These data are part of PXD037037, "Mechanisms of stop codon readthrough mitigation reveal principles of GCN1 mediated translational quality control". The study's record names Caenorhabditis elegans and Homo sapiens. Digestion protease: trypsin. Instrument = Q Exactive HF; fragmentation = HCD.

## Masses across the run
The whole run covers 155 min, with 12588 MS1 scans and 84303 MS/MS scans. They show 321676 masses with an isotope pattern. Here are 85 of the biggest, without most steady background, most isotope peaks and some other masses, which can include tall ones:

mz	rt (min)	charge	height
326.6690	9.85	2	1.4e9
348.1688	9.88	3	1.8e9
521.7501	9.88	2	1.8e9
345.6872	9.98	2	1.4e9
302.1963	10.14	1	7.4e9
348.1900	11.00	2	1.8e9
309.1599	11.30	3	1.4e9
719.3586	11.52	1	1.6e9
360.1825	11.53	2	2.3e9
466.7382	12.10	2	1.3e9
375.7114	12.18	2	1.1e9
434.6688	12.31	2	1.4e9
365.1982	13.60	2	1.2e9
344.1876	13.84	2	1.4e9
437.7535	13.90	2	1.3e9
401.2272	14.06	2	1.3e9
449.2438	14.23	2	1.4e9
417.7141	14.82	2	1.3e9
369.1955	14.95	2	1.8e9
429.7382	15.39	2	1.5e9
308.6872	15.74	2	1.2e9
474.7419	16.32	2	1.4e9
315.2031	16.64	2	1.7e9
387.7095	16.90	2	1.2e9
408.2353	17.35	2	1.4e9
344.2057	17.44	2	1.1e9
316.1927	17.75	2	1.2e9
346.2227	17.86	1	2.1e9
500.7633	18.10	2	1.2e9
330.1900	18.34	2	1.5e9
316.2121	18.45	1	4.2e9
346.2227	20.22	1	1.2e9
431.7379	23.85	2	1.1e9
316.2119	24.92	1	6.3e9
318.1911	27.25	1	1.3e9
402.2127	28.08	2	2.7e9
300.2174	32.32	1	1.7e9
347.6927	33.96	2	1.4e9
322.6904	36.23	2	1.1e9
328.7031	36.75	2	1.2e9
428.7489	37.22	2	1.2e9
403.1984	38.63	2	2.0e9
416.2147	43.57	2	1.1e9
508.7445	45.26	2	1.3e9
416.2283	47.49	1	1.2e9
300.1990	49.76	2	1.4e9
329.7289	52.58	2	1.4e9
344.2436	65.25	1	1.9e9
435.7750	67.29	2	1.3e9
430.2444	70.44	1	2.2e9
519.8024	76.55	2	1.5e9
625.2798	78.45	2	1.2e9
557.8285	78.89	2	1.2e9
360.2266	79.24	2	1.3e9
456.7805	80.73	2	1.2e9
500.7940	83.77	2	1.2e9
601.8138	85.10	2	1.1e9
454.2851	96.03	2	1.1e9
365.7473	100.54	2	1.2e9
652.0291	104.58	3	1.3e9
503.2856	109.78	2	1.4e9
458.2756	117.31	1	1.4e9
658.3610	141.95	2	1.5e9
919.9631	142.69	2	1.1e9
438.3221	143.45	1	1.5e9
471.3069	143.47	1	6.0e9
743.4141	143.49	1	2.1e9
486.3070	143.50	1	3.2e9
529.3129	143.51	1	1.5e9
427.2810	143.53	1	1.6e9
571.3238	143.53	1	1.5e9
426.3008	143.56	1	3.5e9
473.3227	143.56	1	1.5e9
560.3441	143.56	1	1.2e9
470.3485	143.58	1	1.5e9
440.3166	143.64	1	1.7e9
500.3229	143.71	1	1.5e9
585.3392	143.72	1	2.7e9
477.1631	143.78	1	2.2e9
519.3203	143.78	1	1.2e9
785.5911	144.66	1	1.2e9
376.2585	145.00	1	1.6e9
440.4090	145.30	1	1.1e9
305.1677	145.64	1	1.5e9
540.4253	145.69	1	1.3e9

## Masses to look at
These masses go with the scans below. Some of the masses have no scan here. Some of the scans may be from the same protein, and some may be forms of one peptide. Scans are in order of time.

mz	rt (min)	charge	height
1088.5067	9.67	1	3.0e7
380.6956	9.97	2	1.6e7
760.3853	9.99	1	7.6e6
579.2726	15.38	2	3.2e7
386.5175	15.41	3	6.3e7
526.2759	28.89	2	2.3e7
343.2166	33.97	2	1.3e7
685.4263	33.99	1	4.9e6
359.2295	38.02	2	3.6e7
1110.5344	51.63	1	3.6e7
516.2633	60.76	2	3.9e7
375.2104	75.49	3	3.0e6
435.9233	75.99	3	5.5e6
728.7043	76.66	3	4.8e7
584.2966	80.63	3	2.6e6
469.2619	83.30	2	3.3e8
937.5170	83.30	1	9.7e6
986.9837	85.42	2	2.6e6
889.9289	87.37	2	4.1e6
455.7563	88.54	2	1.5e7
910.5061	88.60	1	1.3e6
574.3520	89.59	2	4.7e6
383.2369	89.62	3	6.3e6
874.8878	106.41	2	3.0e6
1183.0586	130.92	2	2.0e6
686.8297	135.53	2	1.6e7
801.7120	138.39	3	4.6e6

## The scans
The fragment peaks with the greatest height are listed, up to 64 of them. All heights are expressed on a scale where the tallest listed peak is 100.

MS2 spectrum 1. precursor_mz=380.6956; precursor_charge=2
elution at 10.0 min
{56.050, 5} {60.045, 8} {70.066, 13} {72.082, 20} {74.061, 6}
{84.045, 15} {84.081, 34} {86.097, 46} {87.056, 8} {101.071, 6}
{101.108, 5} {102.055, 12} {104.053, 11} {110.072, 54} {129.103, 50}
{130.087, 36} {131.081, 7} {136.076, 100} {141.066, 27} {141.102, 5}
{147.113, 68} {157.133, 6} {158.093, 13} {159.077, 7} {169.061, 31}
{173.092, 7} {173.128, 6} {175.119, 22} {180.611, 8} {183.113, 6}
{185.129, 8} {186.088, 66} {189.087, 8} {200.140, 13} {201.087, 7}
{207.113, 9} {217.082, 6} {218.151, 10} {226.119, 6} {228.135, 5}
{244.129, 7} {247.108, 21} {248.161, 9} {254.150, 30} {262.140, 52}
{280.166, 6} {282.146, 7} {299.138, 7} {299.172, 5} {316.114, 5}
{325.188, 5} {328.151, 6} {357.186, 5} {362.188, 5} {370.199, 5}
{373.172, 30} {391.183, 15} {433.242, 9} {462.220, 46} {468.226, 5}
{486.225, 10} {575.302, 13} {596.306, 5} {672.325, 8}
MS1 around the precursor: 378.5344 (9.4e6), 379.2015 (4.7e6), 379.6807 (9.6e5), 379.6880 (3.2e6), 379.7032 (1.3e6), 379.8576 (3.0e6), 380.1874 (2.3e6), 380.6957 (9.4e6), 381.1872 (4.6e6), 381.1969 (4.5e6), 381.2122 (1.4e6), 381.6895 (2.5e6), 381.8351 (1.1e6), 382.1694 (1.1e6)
Annotation: 84.045 [imm E-H2O], 84.081 [imm K-NH3], 86.097 [imm L/I], 87.056 [imm N], 101.108 [imm K], 102.055 [imm E], 129.103 [y1-H2O], 130.087 [y1-NH3], 147.113 [y1], 157.133 [int(IA-CO)], 158.093 [a2], 169.061 [b2-NH3], 173.092 [int(AE-CO)], 185.129 [int(IA)], 186.088 [b2], 200.140 [int(NI-CO)], 201.087 [int(AE)], 228.135 [int(NI)], 244.129 [y2-H2O], 262.140 [y2], 282.146 [b3-NH3], 299.172 [b3], 316.114 [int(AED)], 373.172 [y3-H2O], 391.183 [y3], 462.220 [y4], 575.302 [y5], 672.325 [y6-NH3]
Call: ANIAEDK
Confidence: 99%
Alternative assignments: -
Source protein: Innexin-8 (inx-8, Q23593)

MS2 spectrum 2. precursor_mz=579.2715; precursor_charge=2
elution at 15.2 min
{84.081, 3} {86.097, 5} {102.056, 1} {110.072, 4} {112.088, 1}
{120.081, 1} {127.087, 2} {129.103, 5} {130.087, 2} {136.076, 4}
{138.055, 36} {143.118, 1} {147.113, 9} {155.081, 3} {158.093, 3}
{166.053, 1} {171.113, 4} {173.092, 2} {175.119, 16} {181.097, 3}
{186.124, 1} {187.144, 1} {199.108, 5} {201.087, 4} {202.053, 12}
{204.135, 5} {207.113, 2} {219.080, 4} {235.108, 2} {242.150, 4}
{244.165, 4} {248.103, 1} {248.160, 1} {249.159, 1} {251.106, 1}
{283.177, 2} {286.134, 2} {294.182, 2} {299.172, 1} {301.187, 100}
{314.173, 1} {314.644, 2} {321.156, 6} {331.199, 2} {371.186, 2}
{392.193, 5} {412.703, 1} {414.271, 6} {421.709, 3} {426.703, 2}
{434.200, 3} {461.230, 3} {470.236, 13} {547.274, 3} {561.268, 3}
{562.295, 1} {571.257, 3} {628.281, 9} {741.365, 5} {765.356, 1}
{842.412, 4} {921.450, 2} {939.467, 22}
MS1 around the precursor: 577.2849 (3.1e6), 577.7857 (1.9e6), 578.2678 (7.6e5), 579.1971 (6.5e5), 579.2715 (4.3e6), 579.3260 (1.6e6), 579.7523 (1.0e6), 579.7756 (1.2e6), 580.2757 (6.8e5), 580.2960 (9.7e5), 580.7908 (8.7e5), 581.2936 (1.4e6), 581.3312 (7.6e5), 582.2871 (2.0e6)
Annotation: 86.097 [imm L/I], 110.072 [imm H], 112.088 [imm R-NH3], 155.081 [b2-CH4SO], 158.093 [y1-NH3], 175.119 [y1], 219.080 [b2], 286.134 [y5^2+], 314.644 [y6^2+], 371.186 [y7^2+], 412.703 [y8-H2O^2+], 421.709 [y8^2+], 434.200 [y4], 461.230 [y9-H2O^2+], 470.236 [y9^2+], 547.274 [precursor-CH4SO^2+], 571.257 [y5], 628.281 [y6], 741.365 [y7], 842.412 [y8], 921.450 [y9-H2O], 939.467 [y9]
Call: AM[Oxidation]PTIGHGSDR
Confidence: 99%
Alternative assignments: -
Source protein: 60S ribosomal protein L32 (rpl-32, Q22716)

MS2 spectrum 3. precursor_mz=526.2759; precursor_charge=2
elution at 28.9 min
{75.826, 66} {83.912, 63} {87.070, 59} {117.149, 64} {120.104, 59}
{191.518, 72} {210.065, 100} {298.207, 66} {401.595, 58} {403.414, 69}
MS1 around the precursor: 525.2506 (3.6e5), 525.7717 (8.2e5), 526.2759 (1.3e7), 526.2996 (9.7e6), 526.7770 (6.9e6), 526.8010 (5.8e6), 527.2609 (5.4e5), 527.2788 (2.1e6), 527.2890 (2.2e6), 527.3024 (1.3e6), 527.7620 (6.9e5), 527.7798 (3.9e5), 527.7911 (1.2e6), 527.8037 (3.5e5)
Annotation: -
Call: no peptide assigned

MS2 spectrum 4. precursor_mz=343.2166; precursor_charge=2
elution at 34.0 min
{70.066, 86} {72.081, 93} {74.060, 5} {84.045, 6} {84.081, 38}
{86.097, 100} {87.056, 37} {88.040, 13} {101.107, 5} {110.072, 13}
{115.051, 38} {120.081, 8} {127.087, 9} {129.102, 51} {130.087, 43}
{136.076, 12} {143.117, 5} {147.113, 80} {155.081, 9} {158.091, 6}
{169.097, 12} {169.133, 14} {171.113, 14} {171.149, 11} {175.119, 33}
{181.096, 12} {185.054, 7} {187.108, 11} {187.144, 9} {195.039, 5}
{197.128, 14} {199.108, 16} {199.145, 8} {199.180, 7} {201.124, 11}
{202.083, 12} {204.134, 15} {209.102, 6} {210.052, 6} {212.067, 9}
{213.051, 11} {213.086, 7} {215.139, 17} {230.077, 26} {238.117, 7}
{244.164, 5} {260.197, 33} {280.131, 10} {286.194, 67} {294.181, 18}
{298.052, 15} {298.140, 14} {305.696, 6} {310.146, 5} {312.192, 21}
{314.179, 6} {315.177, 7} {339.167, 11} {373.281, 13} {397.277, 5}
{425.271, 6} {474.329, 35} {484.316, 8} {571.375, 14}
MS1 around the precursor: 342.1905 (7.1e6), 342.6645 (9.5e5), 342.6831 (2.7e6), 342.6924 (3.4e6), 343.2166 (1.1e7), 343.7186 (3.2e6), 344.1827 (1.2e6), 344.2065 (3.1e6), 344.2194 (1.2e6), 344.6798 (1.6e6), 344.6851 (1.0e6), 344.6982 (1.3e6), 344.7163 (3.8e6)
Annotation: 70.066 [imm P], 74.060 [imm T], 84.081 [imm K-NH3], 86.097 [imm L/I], 87.056 [a2], 101.107 [imm K], 115.051 [b2], 127.087 [int(GP-CO)], 129.102 [y1-H2O], 130.087 [y1-NH3], 147.113 [y1], 155.081 [int(GP)], 171.113 [int(PT-CO)], 181.096 [int(PT-H2O)], 187.144 [int(TI-CO)], 197.128 [int(TI-H2O)], 199.108 [int(PT)], 215.139 [int(TI)], 260.197 [y2], 286.194 [y5^2+], 294.181 [int(PTI-H2O)], 305.696 [y6-H2O^2+], 312.192 [int(PTI)], 373.281 [y3], 474.329 [y4]
Call: GGPTIIK
Confidence: 95%
Alternative assignments: -
Source protein: FIP (Fungus-Induced Protein) Related (fipr-21, Q20277)

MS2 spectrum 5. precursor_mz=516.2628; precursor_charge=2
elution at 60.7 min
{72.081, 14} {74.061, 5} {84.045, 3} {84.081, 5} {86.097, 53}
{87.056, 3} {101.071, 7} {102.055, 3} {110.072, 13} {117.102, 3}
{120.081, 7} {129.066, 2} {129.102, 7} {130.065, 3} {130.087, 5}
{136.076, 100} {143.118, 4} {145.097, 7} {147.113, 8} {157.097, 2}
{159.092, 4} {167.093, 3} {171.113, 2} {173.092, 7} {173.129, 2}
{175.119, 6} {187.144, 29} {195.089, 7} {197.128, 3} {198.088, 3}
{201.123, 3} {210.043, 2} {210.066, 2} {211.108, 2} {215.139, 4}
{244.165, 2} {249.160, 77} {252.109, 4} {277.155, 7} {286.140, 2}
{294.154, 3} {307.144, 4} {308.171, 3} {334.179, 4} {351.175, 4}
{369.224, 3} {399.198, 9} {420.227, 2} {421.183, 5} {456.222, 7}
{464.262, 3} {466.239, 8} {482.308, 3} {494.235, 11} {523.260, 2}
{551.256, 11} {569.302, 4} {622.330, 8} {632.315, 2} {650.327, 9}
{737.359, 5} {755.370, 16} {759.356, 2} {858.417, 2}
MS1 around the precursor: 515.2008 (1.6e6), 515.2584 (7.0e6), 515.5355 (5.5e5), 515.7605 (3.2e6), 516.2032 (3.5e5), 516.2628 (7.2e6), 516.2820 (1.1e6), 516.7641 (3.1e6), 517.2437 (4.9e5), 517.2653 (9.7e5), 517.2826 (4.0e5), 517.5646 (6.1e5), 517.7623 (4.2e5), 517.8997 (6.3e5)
Annotation: 72.081 [imm V], 84.045 [imm E-H2O], 86.097 [imm L/I], 102.055 [imm E], 110.072 [imm H], 129.102 [int(GV-CO)], 136.076 [imm Y], 143.118 [int(IG-CO)], 157.097 [int(GV)], 167.093 [int(GH-CO)], 171.113 [int(IG)], 195.089 [int(GH)], 249.160 [a2], 252.109 [int(GHG)], 277.155 [b2], 294.154 [int(HGV)], 308.171 [int(IGH)], 334.179 [b3], 351.175 [int(GHGV)], 399.198 [y4], 456.222 [y5], 569.302 [y6], 737.359 [y8-H2O], 755.370 [y8]
Call: YIGEIGHGVS
Confidence: 70%
Alternative assignments: something else (confidence 30%)
Source protein: 60S ribosomal protein L32 (rpl-32, Q22716), if the peptide is right

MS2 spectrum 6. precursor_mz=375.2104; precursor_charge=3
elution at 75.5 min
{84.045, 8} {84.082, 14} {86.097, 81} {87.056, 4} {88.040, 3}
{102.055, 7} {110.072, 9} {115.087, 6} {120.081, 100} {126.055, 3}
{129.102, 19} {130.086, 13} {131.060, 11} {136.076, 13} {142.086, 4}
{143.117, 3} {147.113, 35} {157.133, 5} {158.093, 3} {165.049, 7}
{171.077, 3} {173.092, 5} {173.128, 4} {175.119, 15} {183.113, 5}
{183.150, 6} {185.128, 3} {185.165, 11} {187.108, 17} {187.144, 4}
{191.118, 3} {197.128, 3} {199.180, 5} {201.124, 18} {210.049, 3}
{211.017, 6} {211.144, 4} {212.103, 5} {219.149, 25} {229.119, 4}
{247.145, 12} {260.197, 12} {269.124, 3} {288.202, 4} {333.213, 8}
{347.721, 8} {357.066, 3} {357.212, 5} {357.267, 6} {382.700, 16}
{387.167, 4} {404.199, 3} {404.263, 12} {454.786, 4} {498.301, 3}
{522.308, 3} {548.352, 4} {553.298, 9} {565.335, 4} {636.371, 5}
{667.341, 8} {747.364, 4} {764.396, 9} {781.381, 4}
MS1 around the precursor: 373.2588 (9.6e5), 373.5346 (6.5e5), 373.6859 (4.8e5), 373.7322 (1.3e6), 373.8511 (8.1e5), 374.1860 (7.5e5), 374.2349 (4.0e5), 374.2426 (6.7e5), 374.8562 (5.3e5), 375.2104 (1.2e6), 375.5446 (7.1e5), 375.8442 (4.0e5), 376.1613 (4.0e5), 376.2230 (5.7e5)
Annotation: 84.082 [imm K-NH3], 86.097 [imm L/I], 87.056 [imm N], 120.081 [imm F], 129.102 [y1-H2O], 130.086 [y1-NH3], 136.076 [imm Y], 147.113 [y1], 183.150 [int(LP-CO)], 211.144 [int(LP)], 212.103 [int(PN)], 219.149 [a2], 247.145 [b2], 269.124 [int(PNG)], 333.213 [y2], 382.700 [y6^2+], 553.298 [y4], 667.341 [y5], 747.364 [y6-NH3], 764.396 [y6]
Call: FVLPNGYK[Carboxymethyl]K
Confidence: 75%
Alternative assignments: something else (confidence 25%)
Source protein: 60S ribosomal protein L32 (rpl-32, Q22716), if the peptide is right

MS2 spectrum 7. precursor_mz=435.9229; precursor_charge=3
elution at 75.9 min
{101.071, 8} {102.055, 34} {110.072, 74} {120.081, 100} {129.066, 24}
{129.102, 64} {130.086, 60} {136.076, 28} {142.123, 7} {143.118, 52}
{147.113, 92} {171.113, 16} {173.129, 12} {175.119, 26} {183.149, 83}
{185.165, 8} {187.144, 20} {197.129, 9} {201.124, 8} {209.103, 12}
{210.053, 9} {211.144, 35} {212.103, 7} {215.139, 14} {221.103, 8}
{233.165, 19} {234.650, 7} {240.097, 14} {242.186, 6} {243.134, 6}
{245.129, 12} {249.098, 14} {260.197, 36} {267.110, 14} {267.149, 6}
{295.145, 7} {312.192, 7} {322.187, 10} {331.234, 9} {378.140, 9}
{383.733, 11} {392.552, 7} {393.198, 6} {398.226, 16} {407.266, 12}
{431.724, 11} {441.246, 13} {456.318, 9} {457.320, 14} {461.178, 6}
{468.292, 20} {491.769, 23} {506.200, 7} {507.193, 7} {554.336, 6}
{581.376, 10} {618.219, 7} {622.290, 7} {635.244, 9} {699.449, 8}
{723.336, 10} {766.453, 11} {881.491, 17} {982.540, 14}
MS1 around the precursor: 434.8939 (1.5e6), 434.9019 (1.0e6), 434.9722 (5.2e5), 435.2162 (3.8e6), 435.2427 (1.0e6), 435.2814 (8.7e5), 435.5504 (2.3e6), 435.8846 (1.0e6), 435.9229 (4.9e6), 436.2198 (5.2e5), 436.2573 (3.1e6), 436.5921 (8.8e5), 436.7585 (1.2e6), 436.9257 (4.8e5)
Annotation: -
Call: no reliable match

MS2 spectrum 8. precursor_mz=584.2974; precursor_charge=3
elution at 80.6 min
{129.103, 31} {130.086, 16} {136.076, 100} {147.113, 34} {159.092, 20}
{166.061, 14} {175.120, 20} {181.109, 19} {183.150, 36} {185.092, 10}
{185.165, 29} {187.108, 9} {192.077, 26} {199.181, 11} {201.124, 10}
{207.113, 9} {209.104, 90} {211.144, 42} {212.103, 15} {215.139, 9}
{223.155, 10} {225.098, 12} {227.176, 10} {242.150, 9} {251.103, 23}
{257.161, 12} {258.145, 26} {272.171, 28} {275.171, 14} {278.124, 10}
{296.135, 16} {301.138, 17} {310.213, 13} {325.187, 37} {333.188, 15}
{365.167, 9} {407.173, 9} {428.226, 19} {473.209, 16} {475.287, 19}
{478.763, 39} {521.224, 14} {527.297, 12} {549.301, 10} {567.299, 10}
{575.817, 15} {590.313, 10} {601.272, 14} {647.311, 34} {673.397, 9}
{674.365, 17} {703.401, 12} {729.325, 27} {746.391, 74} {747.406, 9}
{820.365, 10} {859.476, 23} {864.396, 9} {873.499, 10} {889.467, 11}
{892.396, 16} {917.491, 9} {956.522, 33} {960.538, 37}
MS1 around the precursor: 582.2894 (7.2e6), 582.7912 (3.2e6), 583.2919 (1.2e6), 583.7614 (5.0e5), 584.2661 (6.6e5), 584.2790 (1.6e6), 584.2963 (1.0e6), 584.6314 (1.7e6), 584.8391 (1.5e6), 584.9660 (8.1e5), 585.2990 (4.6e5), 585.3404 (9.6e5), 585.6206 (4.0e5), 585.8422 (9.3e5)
Annotation: 129.103 [y1-H2O], 130.086 [y1-NH3], 136.076 [imm Y], 147.113 [y1], 301.138 [b5^2+], 365.167 [b6^2+], 473.209 [b4], 567.299 [y10-NH3^2+], 575.817 [y10^2+], 601.272 [b5], 729.325 [b6], 746.391 [y7], 859.476 [y8], 864.396 [a7], 892.396 [b7]
Call: SRNDQQYLGDLTNVK
Confidence: 90%
Alternative assignments: -
Source protein: CDC50 family protein chat-1 (chat-1, H2L0H3)
Probable co-eluting peptide: VLPLVAQDGTR, charge 2, m/z 584.84; its peaks: 175.120 [y1], 310.213 [b3], 333.188 [y3], 647.311 [y6], 956.522 [y9]

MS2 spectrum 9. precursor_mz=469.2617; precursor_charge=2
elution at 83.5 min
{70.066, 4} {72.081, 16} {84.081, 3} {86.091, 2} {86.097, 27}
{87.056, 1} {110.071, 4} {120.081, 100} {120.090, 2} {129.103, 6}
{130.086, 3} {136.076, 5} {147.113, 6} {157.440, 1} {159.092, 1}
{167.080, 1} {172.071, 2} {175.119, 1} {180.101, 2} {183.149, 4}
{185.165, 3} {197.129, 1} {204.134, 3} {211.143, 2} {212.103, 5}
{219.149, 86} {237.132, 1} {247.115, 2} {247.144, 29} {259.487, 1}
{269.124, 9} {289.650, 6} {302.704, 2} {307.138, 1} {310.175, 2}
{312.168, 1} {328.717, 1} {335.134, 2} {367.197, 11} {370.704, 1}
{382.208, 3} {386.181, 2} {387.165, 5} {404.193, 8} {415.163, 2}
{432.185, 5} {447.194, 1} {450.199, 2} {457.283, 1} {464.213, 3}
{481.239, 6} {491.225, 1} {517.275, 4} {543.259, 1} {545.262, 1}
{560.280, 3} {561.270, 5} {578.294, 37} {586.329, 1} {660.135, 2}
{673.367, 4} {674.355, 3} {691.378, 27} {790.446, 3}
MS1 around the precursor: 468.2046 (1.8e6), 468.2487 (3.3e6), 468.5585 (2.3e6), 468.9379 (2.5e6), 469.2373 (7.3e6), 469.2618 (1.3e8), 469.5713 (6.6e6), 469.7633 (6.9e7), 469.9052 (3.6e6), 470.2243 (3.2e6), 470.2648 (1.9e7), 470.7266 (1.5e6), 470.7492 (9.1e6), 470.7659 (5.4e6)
Annotation: 70.066 [imm P], 72.081 [imm V], 84.081 [imm K-NH3], 86.097 [imm L/I], 87.056 [imm N], 120.081 [imm F], 129.103 [y1-H2O], 130.086 [y1-NH3], 136.076 [imm Y], 147.113 [y1], 172.071 [int(NG)], 183.149 [int(LP-CO)], 211.143 [int(LP)], 212.103 [int(PN)], 219.149 [a2], 247.144 [b2], 269.124 [int(PNG)], 289.650 [y5^2+], 310.175 [y2], 335.134 [int(NGY)], 367.197 [y3], 382.208 [int(LPNG)], 432.185 [int(PNGY)], 457.283 [b4], 464.213 [y4-NH3], 481.239 [y4], 561.270 [y5-NH3], 578.294 [y5], 674.355 [y6-NH3], 691.378 [y6], 790.446 [y7]
Call: FVLPNGYK
Confidence: 99%
Alternative assignments: -
Source protein: 60S ribosomal protein L32 (rpl-32, Q22716)

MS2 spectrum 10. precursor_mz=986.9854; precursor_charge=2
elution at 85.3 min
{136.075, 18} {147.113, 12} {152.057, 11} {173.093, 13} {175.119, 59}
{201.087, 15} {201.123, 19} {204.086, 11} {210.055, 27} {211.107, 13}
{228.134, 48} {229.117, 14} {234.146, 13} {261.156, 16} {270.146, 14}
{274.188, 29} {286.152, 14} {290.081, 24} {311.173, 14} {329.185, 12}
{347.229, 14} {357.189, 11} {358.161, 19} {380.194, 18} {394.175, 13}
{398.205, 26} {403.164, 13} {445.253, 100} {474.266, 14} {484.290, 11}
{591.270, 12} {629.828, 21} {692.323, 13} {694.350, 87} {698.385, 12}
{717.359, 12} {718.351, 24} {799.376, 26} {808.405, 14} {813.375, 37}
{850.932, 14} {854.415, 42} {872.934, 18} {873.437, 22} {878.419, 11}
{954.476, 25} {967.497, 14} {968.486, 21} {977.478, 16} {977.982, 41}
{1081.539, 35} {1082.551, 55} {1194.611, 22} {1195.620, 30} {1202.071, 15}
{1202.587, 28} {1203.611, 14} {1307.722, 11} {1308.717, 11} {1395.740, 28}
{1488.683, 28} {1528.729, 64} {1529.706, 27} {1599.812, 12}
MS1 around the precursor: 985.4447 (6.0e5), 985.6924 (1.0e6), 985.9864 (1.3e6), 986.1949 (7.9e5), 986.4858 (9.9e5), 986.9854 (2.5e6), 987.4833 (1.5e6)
Annotation: 173.093 [a2], 175.119 [y1], 201.087 [b2], 274.188 [y2], 474.266 [y4], 717.359 [y6], 854.415 [y7], 967.497 [y8], 977.478 [precursor-NH3^2+], 977.982 [precursor-NH3^2+ iso1], 1081.539 [y9], 1082.551 [y9 iso1], 1194.611 [y10], 1195.620 [y10 iso1], 1307.722 [y11], 1308.717 [y11 iso1]
Call: EAATGM[Oxidation]SLINLHNEAEVR at M+2
Confidence: 95%
Alternative assignments: -
Source protein: RNA-binding protein RO60 (rop-1, Q27274)

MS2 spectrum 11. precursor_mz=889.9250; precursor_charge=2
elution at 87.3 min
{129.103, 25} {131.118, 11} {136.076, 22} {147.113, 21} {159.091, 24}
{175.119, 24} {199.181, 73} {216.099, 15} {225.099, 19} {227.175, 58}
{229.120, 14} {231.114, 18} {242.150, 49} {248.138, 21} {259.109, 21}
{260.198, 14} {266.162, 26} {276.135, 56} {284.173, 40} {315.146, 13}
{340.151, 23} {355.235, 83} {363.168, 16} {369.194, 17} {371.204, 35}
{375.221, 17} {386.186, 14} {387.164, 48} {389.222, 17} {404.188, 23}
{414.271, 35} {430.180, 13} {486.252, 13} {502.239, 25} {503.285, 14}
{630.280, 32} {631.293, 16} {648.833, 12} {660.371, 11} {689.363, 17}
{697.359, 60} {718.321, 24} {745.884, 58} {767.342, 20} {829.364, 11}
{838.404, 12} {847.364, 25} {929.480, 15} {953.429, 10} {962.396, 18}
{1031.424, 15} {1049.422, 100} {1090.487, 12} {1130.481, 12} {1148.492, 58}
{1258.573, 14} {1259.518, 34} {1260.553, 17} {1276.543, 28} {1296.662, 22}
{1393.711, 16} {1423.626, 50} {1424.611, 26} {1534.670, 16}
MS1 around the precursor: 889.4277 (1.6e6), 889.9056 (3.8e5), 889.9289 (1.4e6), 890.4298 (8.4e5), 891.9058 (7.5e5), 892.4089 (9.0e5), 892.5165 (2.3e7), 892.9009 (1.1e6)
Annotation: -
Call: none found

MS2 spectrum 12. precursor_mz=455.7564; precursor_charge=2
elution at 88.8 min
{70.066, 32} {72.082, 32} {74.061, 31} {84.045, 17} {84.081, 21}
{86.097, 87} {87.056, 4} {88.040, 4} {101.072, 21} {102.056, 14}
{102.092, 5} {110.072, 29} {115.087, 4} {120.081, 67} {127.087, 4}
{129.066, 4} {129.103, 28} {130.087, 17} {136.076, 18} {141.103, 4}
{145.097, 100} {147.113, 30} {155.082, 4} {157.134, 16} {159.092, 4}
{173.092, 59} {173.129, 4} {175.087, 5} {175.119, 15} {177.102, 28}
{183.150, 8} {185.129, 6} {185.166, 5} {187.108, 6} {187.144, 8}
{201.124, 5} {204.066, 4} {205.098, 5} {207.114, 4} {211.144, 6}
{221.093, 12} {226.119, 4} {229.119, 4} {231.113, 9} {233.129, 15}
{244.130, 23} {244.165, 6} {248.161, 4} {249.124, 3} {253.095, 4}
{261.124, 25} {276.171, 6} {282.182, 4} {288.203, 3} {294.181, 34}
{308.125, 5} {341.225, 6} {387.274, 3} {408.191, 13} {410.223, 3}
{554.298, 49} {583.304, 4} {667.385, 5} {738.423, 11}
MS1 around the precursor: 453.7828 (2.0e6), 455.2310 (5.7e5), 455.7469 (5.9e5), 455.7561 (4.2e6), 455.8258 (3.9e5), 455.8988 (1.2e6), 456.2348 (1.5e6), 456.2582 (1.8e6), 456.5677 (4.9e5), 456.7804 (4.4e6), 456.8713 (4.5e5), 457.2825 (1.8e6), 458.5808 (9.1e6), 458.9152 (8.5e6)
Annotation: 70.066 [imm P], 74.061 [a1], 84.081 [imm K-NH3], 86.097 [imm L/I], 120.081 [imm F], 129.103 [y1-H2O], 130.087 [y1-NH3], 136.076 [imm Y], 145.097 [a2], 147.113 [y1], 155.082 [b2-H2O], 157.134 [int(AL-CO)], 173.092 [b2], 183.150 [int(LP-CO)], 185.129 [int(AL)], 211.144 [int(LP)], 226.119 [b3-H2O], 233.129 [int(PY-CO)], 244.130 [b3], 261.124 [int(PY)], 276.171 [y2-H2O], 282.182 [int(ALP)], 294.181 [y2], 408.191 [int(PYF)], 554.298 [y4], 667.385 [y5], 738.423 [y6]
Call: TAALPYFK
Confidence: 99%
Alternative assignments: -
Source protein: CDC50 family protein chat-1 (chat-1, H2L0H3)

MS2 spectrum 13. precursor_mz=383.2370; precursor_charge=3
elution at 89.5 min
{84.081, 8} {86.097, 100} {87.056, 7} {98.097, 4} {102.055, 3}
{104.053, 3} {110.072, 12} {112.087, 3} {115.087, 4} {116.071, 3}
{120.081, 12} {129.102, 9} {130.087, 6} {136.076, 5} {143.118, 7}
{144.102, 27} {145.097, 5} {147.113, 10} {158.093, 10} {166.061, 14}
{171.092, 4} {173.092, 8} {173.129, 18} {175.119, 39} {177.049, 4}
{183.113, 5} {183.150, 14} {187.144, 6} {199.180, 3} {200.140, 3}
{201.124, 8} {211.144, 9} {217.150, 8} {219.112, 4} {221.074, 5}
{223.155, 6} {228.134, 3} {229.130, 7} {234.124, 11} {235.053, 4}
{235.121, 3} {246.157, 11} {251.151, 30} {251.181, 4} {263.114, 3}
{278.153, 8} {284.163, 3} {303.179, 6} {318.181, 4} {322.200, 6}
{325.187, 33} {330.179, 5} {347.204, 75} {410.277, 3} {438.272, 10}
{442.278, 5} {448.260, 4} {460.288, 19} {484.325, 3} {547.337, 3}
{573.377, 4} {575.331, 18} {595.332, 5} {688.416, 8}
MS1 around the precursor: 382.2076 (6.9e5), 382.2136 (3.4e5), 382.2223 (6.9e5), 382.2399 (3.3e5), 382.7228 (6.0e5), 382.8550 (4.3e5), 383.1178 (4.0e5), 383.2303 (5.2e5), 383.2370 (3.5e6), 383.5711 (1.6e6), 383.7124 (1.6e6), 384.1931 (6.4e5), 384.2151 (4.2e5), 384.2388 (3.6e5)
Annotation: 86.097 [imm L/I], 87.056 [imm N], 110.072 [imm H], 112.087 [imm R-NH3], 145.097 [int(TA-CO)], 158.093 [y1-NH3], 173.092 [int(TA)], 175.119 [y1], 183.150 [int(PI-CO)], 200.140 [int(IN-CO)], 211.144 [int(PI)], 223.155 [a2], 228.134 [int(IN)], 229.130 [y2-NH3], 235.121 [int(HP)], 246.157 [y2], 251.151 [b2], 325.187 [int(PIN)], 330.179 [y3-NH3], 347.204 [y3], 438.272 [int(PINL)], 442.278 [y4-H2O], 460.288 [y4], 547.337 [a5], 573.377 [y5], 575.331 [b5], 688.416 [b6]
Call: IHPINLLTAR
Confidence: 99%
Alternative assignments: -
Source protein: RNA-binding protein RO60 (rop-1, Q27274)

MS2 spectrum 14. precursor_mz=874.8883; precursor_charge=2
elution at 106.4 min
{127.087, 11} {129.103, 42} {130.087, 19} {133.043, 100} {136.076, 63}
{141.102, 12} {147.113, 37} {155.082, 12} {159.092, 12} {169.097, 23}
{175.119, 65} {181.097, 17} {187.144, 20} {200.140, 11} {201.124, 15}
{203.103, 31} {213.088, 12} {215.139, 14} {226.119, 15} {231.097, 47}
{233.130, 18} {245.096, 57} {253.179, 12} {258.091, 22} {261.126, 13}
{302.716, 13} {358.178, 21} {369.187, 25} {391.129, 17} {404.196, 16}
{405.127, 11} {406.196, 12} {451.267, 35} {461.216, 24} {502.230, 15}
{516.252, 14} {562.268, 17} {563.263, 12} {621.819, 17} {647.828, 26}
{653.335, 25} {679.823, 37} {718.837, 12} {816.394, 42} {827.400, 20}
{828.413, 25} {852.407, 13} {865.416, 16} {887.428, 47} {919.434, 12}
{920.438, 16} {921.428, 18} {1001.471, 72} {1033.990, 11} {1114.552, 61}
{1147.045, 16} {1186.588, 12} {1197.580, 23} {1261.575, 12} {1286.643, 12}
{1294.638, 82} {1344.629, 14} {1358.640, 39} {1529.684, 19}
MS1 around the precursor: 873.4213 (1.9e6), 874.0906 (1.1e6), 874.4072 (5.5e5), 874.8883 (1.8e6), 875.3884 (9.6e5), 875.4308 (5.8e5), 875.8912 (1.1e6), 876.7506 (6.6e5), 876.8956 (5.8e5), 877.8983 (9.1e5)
Annotation: 133.043 [imm C(cam)], 136.076 [imm Y], 175.119 [y1], 203.103 [a2], 213.088 [b2-H2O], 231.097 [b2], 358.178 [int(PM[Oxidation]L)], 391.129 [b3], 405.127 [int(C[Carbamidomethyl]PM[Oxidation])], 451.267 [y3], 647.828 [y11-CH4SO^2+], 653.335 [y5], 679.823 [y11^2+], 816.394 [y6], 887.428 [y7], 1001.471 [y8], 1114.552 [y9], 1261.575 [y10], 1294.638 [y11-CH4SO], 1358.640 [y11]
Call: TEC[Carbamidomethyl]PM[Oxidation]LNAYSDYIR
Confidence: 99%
Alternative assignments: -
Source protein: RNA-binding protein RO60 (rop-1, Q27274)

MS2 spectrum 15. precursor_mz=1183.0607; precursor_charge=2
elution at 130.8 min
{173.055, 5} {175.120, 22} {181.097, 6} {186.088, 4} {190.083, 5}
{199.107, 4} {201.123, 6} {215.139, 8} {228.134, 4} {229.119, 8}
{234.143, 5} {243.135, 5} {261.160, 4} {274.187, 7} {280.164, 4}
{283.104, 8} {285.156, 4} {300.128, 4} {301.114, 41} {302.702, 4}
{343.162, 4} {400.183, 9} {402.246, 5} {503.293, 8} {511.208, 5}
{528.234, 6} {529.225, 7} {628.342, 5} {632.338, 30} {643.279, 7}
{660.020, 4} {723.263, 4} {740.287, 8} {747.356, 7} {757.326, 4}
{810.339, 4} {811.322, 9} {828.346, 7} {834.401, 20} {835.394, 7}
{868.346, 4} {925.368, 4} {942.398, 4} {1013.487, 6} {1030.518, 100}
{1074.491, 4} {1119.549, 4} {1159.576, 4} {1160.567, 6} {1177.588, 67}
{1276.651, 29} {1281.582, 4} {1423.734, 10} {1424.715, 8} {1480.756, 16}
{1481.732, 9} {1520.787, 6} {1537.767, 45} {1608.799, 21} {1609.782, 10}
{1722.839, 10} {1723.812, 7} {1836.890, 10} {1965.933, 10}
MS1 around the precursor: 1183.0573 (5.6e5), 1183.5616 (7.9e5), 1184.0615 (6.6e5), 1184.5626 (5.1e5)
Annotation: 173.055 [b2], 175.120 [y1], 186.088 [int(GQ)], 201.123 [int(VE-CO)], 228.134 [int(QV)], 229.119 [int(VE)], 274.187 [y2], 283.104 [b3-H2O], 285.156 [int(GQV)], 301.114 [b3], 343.162 [int(VEN)], 400.183 [b4], 402.246 [y3], 503.293 [y4], 511.208 [b5-H2O], 528.234 [int(PVSDE)], 529.225 [b5], 632.338 [y5], 643.279 [b6], 740.287 [b7-NH3], 747.356 [y6], 810.339 [b8-H2O], 811.322 [b8-NH3], 828.346 [b8], 834.401 [y7], 868.346 [b9-NH3], 925.368 [b10-NH3], 942.398 [b10], 1013.487 [y9-NH3], 1030.518 [y9], 1159.576 [y10-H2O], 1160.567 [y10-NH3], 1177.588 [y10], 1276.651 [y11], 1423.734 [y12], 1480.756 [y13], 1537.767 [y14], 1608.799 [y15], 1722.839 [y16], 1836.890 [y17], 1965.933 [y18]
Call: DGQVENNAGGFVFPVSDETQVR
Confidence: 99%
Alternative assignments: -
Source protein: RNA-binding protein RO60 (rop-1, Q27274)

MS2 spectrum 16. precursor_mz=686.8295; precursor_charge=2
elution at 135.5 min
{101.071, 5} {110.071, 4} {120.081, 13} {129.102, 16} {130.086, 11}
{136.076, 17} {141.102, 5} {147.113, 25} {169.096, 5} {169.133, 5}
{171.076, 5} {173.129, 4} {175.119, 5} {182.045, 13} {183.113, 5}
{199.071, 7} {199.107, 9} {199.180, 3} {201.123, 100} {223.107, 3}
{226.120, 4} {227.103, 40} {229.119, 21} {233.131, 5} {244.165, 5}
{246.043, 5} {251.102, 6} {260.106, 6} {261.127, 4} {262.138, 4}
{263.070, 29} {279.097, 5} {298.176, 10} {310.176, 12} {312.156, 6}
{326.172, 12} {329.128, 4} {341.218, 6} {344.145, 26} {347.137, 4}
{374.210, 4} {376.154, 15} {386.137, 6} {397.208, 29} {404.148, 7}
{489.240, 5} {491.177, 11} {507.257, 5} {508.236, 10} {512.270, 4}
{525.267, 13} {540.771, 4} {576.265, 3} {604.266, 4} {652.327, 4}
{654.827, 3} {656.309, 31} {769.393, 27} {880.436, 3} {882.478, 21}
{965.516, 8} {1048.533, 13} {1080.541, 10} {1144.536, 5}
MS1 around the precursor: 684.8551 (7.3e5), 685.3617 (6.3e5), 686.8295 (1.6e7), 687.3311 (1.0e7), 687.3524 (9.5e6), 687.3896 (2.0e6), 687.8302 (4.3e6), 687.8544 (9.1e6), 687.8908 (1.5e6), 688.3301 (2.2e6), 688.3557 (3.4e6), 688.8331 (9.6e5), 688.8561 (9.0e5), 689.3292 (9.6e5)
Annotation: 101.071 [imm Q], 129.102 [y1-H2O], 130.086 [y1-NH3], 136.076 [imm Y], 147.113 [y1], 201.123 [a2], 223.107 [int(SY-CO)], 229.119 [b2], 233.131 [int(M[Oxidation]L-CO)], 251.102 [int(SY)], 260.106 [int(MQ)], 261.127 [int(M[Oxidation]L)], 263.070 [int(DM[Oxidation])], 310.176 [y2], 329.128 [int(MQS-H2O)], 344.145 [b3], 347.137 [int(MQS)], 374.210 [int(M[Oxidation]LL)], 376.154 [int(LDM[Oxidation])], 397.208 [y3], 489.240 [int(LDM[Oxidation]L)], 491.177 [b4], 507.257 [y4-H2O], 508.236 [y4-NH3], 525.267 [y4], 604.266 [b5], 654.827 [precursor-CH4SO^2+], 656.309 [y5], 769.393 [y6], 882.478 [y7], 965.516 [y8-CH4SO], 1080.541 [y9-CH4SO], 1144.536 [y9]
Call: DLDM[Oxidation]LLMQSYK
Confidence: 99%
Alternative assignments: -
Source protein: 60S ribosomal protein L32 (rpl-32, Q22716)

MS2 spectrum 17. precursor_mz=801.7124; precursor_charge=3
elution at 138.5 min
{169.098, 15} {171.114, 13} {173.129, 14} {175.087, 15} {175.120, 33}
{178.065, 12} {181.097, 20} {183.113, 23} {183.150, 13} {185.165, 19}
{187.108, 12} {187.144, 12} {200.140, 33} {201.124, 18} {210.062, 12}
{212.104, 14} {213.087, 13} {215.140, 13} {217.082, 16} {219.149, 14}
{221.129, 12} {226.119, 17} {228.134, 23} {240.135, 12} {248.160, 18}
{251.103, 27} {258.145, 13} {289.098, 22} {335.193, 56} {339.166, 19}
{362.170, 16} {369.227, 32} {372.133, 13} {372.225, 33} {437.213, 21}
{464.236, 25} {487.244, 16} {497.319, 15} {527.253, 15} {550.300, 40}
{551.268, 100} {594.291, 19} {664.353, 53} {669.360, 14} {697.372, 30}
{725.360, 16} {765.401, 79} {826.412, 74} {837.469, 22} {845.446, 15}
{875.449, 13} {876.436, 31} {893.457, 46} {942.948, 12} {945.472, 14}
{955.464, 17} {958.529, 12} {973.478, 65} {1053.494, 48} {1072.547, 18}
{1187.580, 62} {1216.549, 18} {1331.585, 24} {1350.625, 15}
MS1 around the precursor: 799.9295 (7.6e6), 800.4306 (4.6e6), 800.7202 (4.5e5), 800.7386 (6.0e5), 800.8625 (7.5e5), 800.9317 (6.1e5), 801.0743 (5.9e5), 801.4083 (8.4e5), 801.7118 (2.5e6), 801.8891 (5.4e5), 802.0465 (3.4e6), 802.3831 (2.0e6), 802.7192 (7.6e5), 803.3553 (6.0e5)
Annotation: 171.114 [a2], 173.129 [int(IS-CO)], 181.097 [b2-H2O], 183.113 [int(IS-H2O)], 187.144 [int(TI-CO)], 201.124 [int(IS)], 215.140 [int(TI)], 217.082 [int(SE)], 248.160 [y2], 289.098 [int(C[Carbamidomethyl]Q)], 335.193 [y3], 362.170 [int(FVD)], 437.213 [b4], 464.236 [y4], 487.244 [b8^2+], 527.253 [y9^2+], 550.300 [b5], 551.268 [y5], 594.291 [b10^2+], 664.353 [y6], 697.372 [b6], 725.360 [int(PTHLFE)], 765.401 [y7], 826.412 [b7], 875.449 [y8-H2O], 876.436 [y8-NH3], 893.457 [y8], 955.464 [b8-H2O], 973.478 [b8], 1053.494 [y9], 1072.547 [b9], 1187.580 [b10], 1216.549 [y10], 1331.585 [y11], 1350.625 [b11]
Call: TPTHLFEFVDYC[Carbamidomethyl]QTISESTK
Confidence: 99%
Alternative assignments: -
Source protein: RNA-binding protein RO60 (rop-1, Q27274)

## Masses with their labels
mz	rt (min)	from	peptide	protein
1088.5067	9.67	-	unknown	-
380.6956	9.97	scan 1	ANIAEDK	inx-8
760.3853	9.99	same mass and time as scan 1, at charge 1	ANIAEDK	inx-8
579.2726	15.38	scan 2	AM[Oxidation]PTIGHGSDR	rpl-32
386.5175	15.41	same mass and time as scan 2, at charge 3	AM[Oxidation]PTIGHGSDR	rpl-32
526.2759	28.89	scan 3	unknown	-
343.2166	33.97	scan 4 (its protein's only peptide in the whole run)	GGPTIIK	fipr-21 (rests on one peptide)
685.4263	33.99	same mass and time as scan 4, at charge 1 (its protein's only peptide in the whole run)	GGPTIIK	fipr-21 (rests on one peptide)
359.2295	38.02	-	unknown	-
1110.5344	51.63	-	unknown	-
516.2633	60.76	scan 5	YIGEIGHGVS (uncertain)	rpl-32, if the peptide is right
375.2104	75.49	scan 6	FVLPNGYK[Carboxymethyl]K (uncertain)	rpl-32, if the peptide is right
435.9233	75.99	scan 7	unknown	-
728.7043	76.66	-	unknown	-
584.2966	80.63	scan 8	SRNDQQYLGDLTNVK	chat-1
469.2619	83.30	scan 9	FVLPNGYK	rpl-32
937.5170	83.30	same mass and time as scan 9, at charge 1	FVLPNGYK	rpl-32
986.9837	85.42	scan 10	EAATGM[Oxidation]SLINLHNEAEVR at M+2	rop-1
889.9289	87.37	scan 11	unknown	-
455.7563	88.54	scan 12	TAALPYFK	chat-1
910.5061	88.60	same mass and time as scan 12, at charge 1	TAALPYFK	chat-1
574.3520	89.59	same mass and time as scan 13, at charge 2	IHPINLLTAR	rop-1
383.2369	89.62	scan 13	IHPINLLTAR	rop-1
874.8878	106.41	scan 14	TEC[Carbamidomethyl]PM[Oxidation]LNAYSDYIR	rop-1
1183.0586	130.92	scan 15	DGQVENNAGGFVFPVSDETQVR	rop-1
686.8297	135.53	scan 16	DLDM[Oxidation]LLMQSYK	rpl-32
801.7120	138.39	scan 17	TPTHLFEFVDYC[Carbamidomethyl]QTISESTK	rop-1

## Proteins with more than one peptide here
- Scans 2, 9 and 16: 3 peptides of 60S ribosomal protein L32 (rpl-32, Q22716). These scans cover residues 53-63, 67-74 and 83-93 of its 134 residues. Scans 5 and 6 may belong here too.
- Scans 8 and 12: 2 peptides of CDC50 family protein chat-1 (chat-1, H2L0H3). These scans cover residues 125-139 and 244-251 of its 348 residues.
- Scans 10, 13, 14, 15 and 17: 5 peptides of RNA-binding protein RO60 (rop-1, Q27274). These scans cover residues 60-81, 158-171, 187-206, 423-432 and 498-515 of its 643 residues.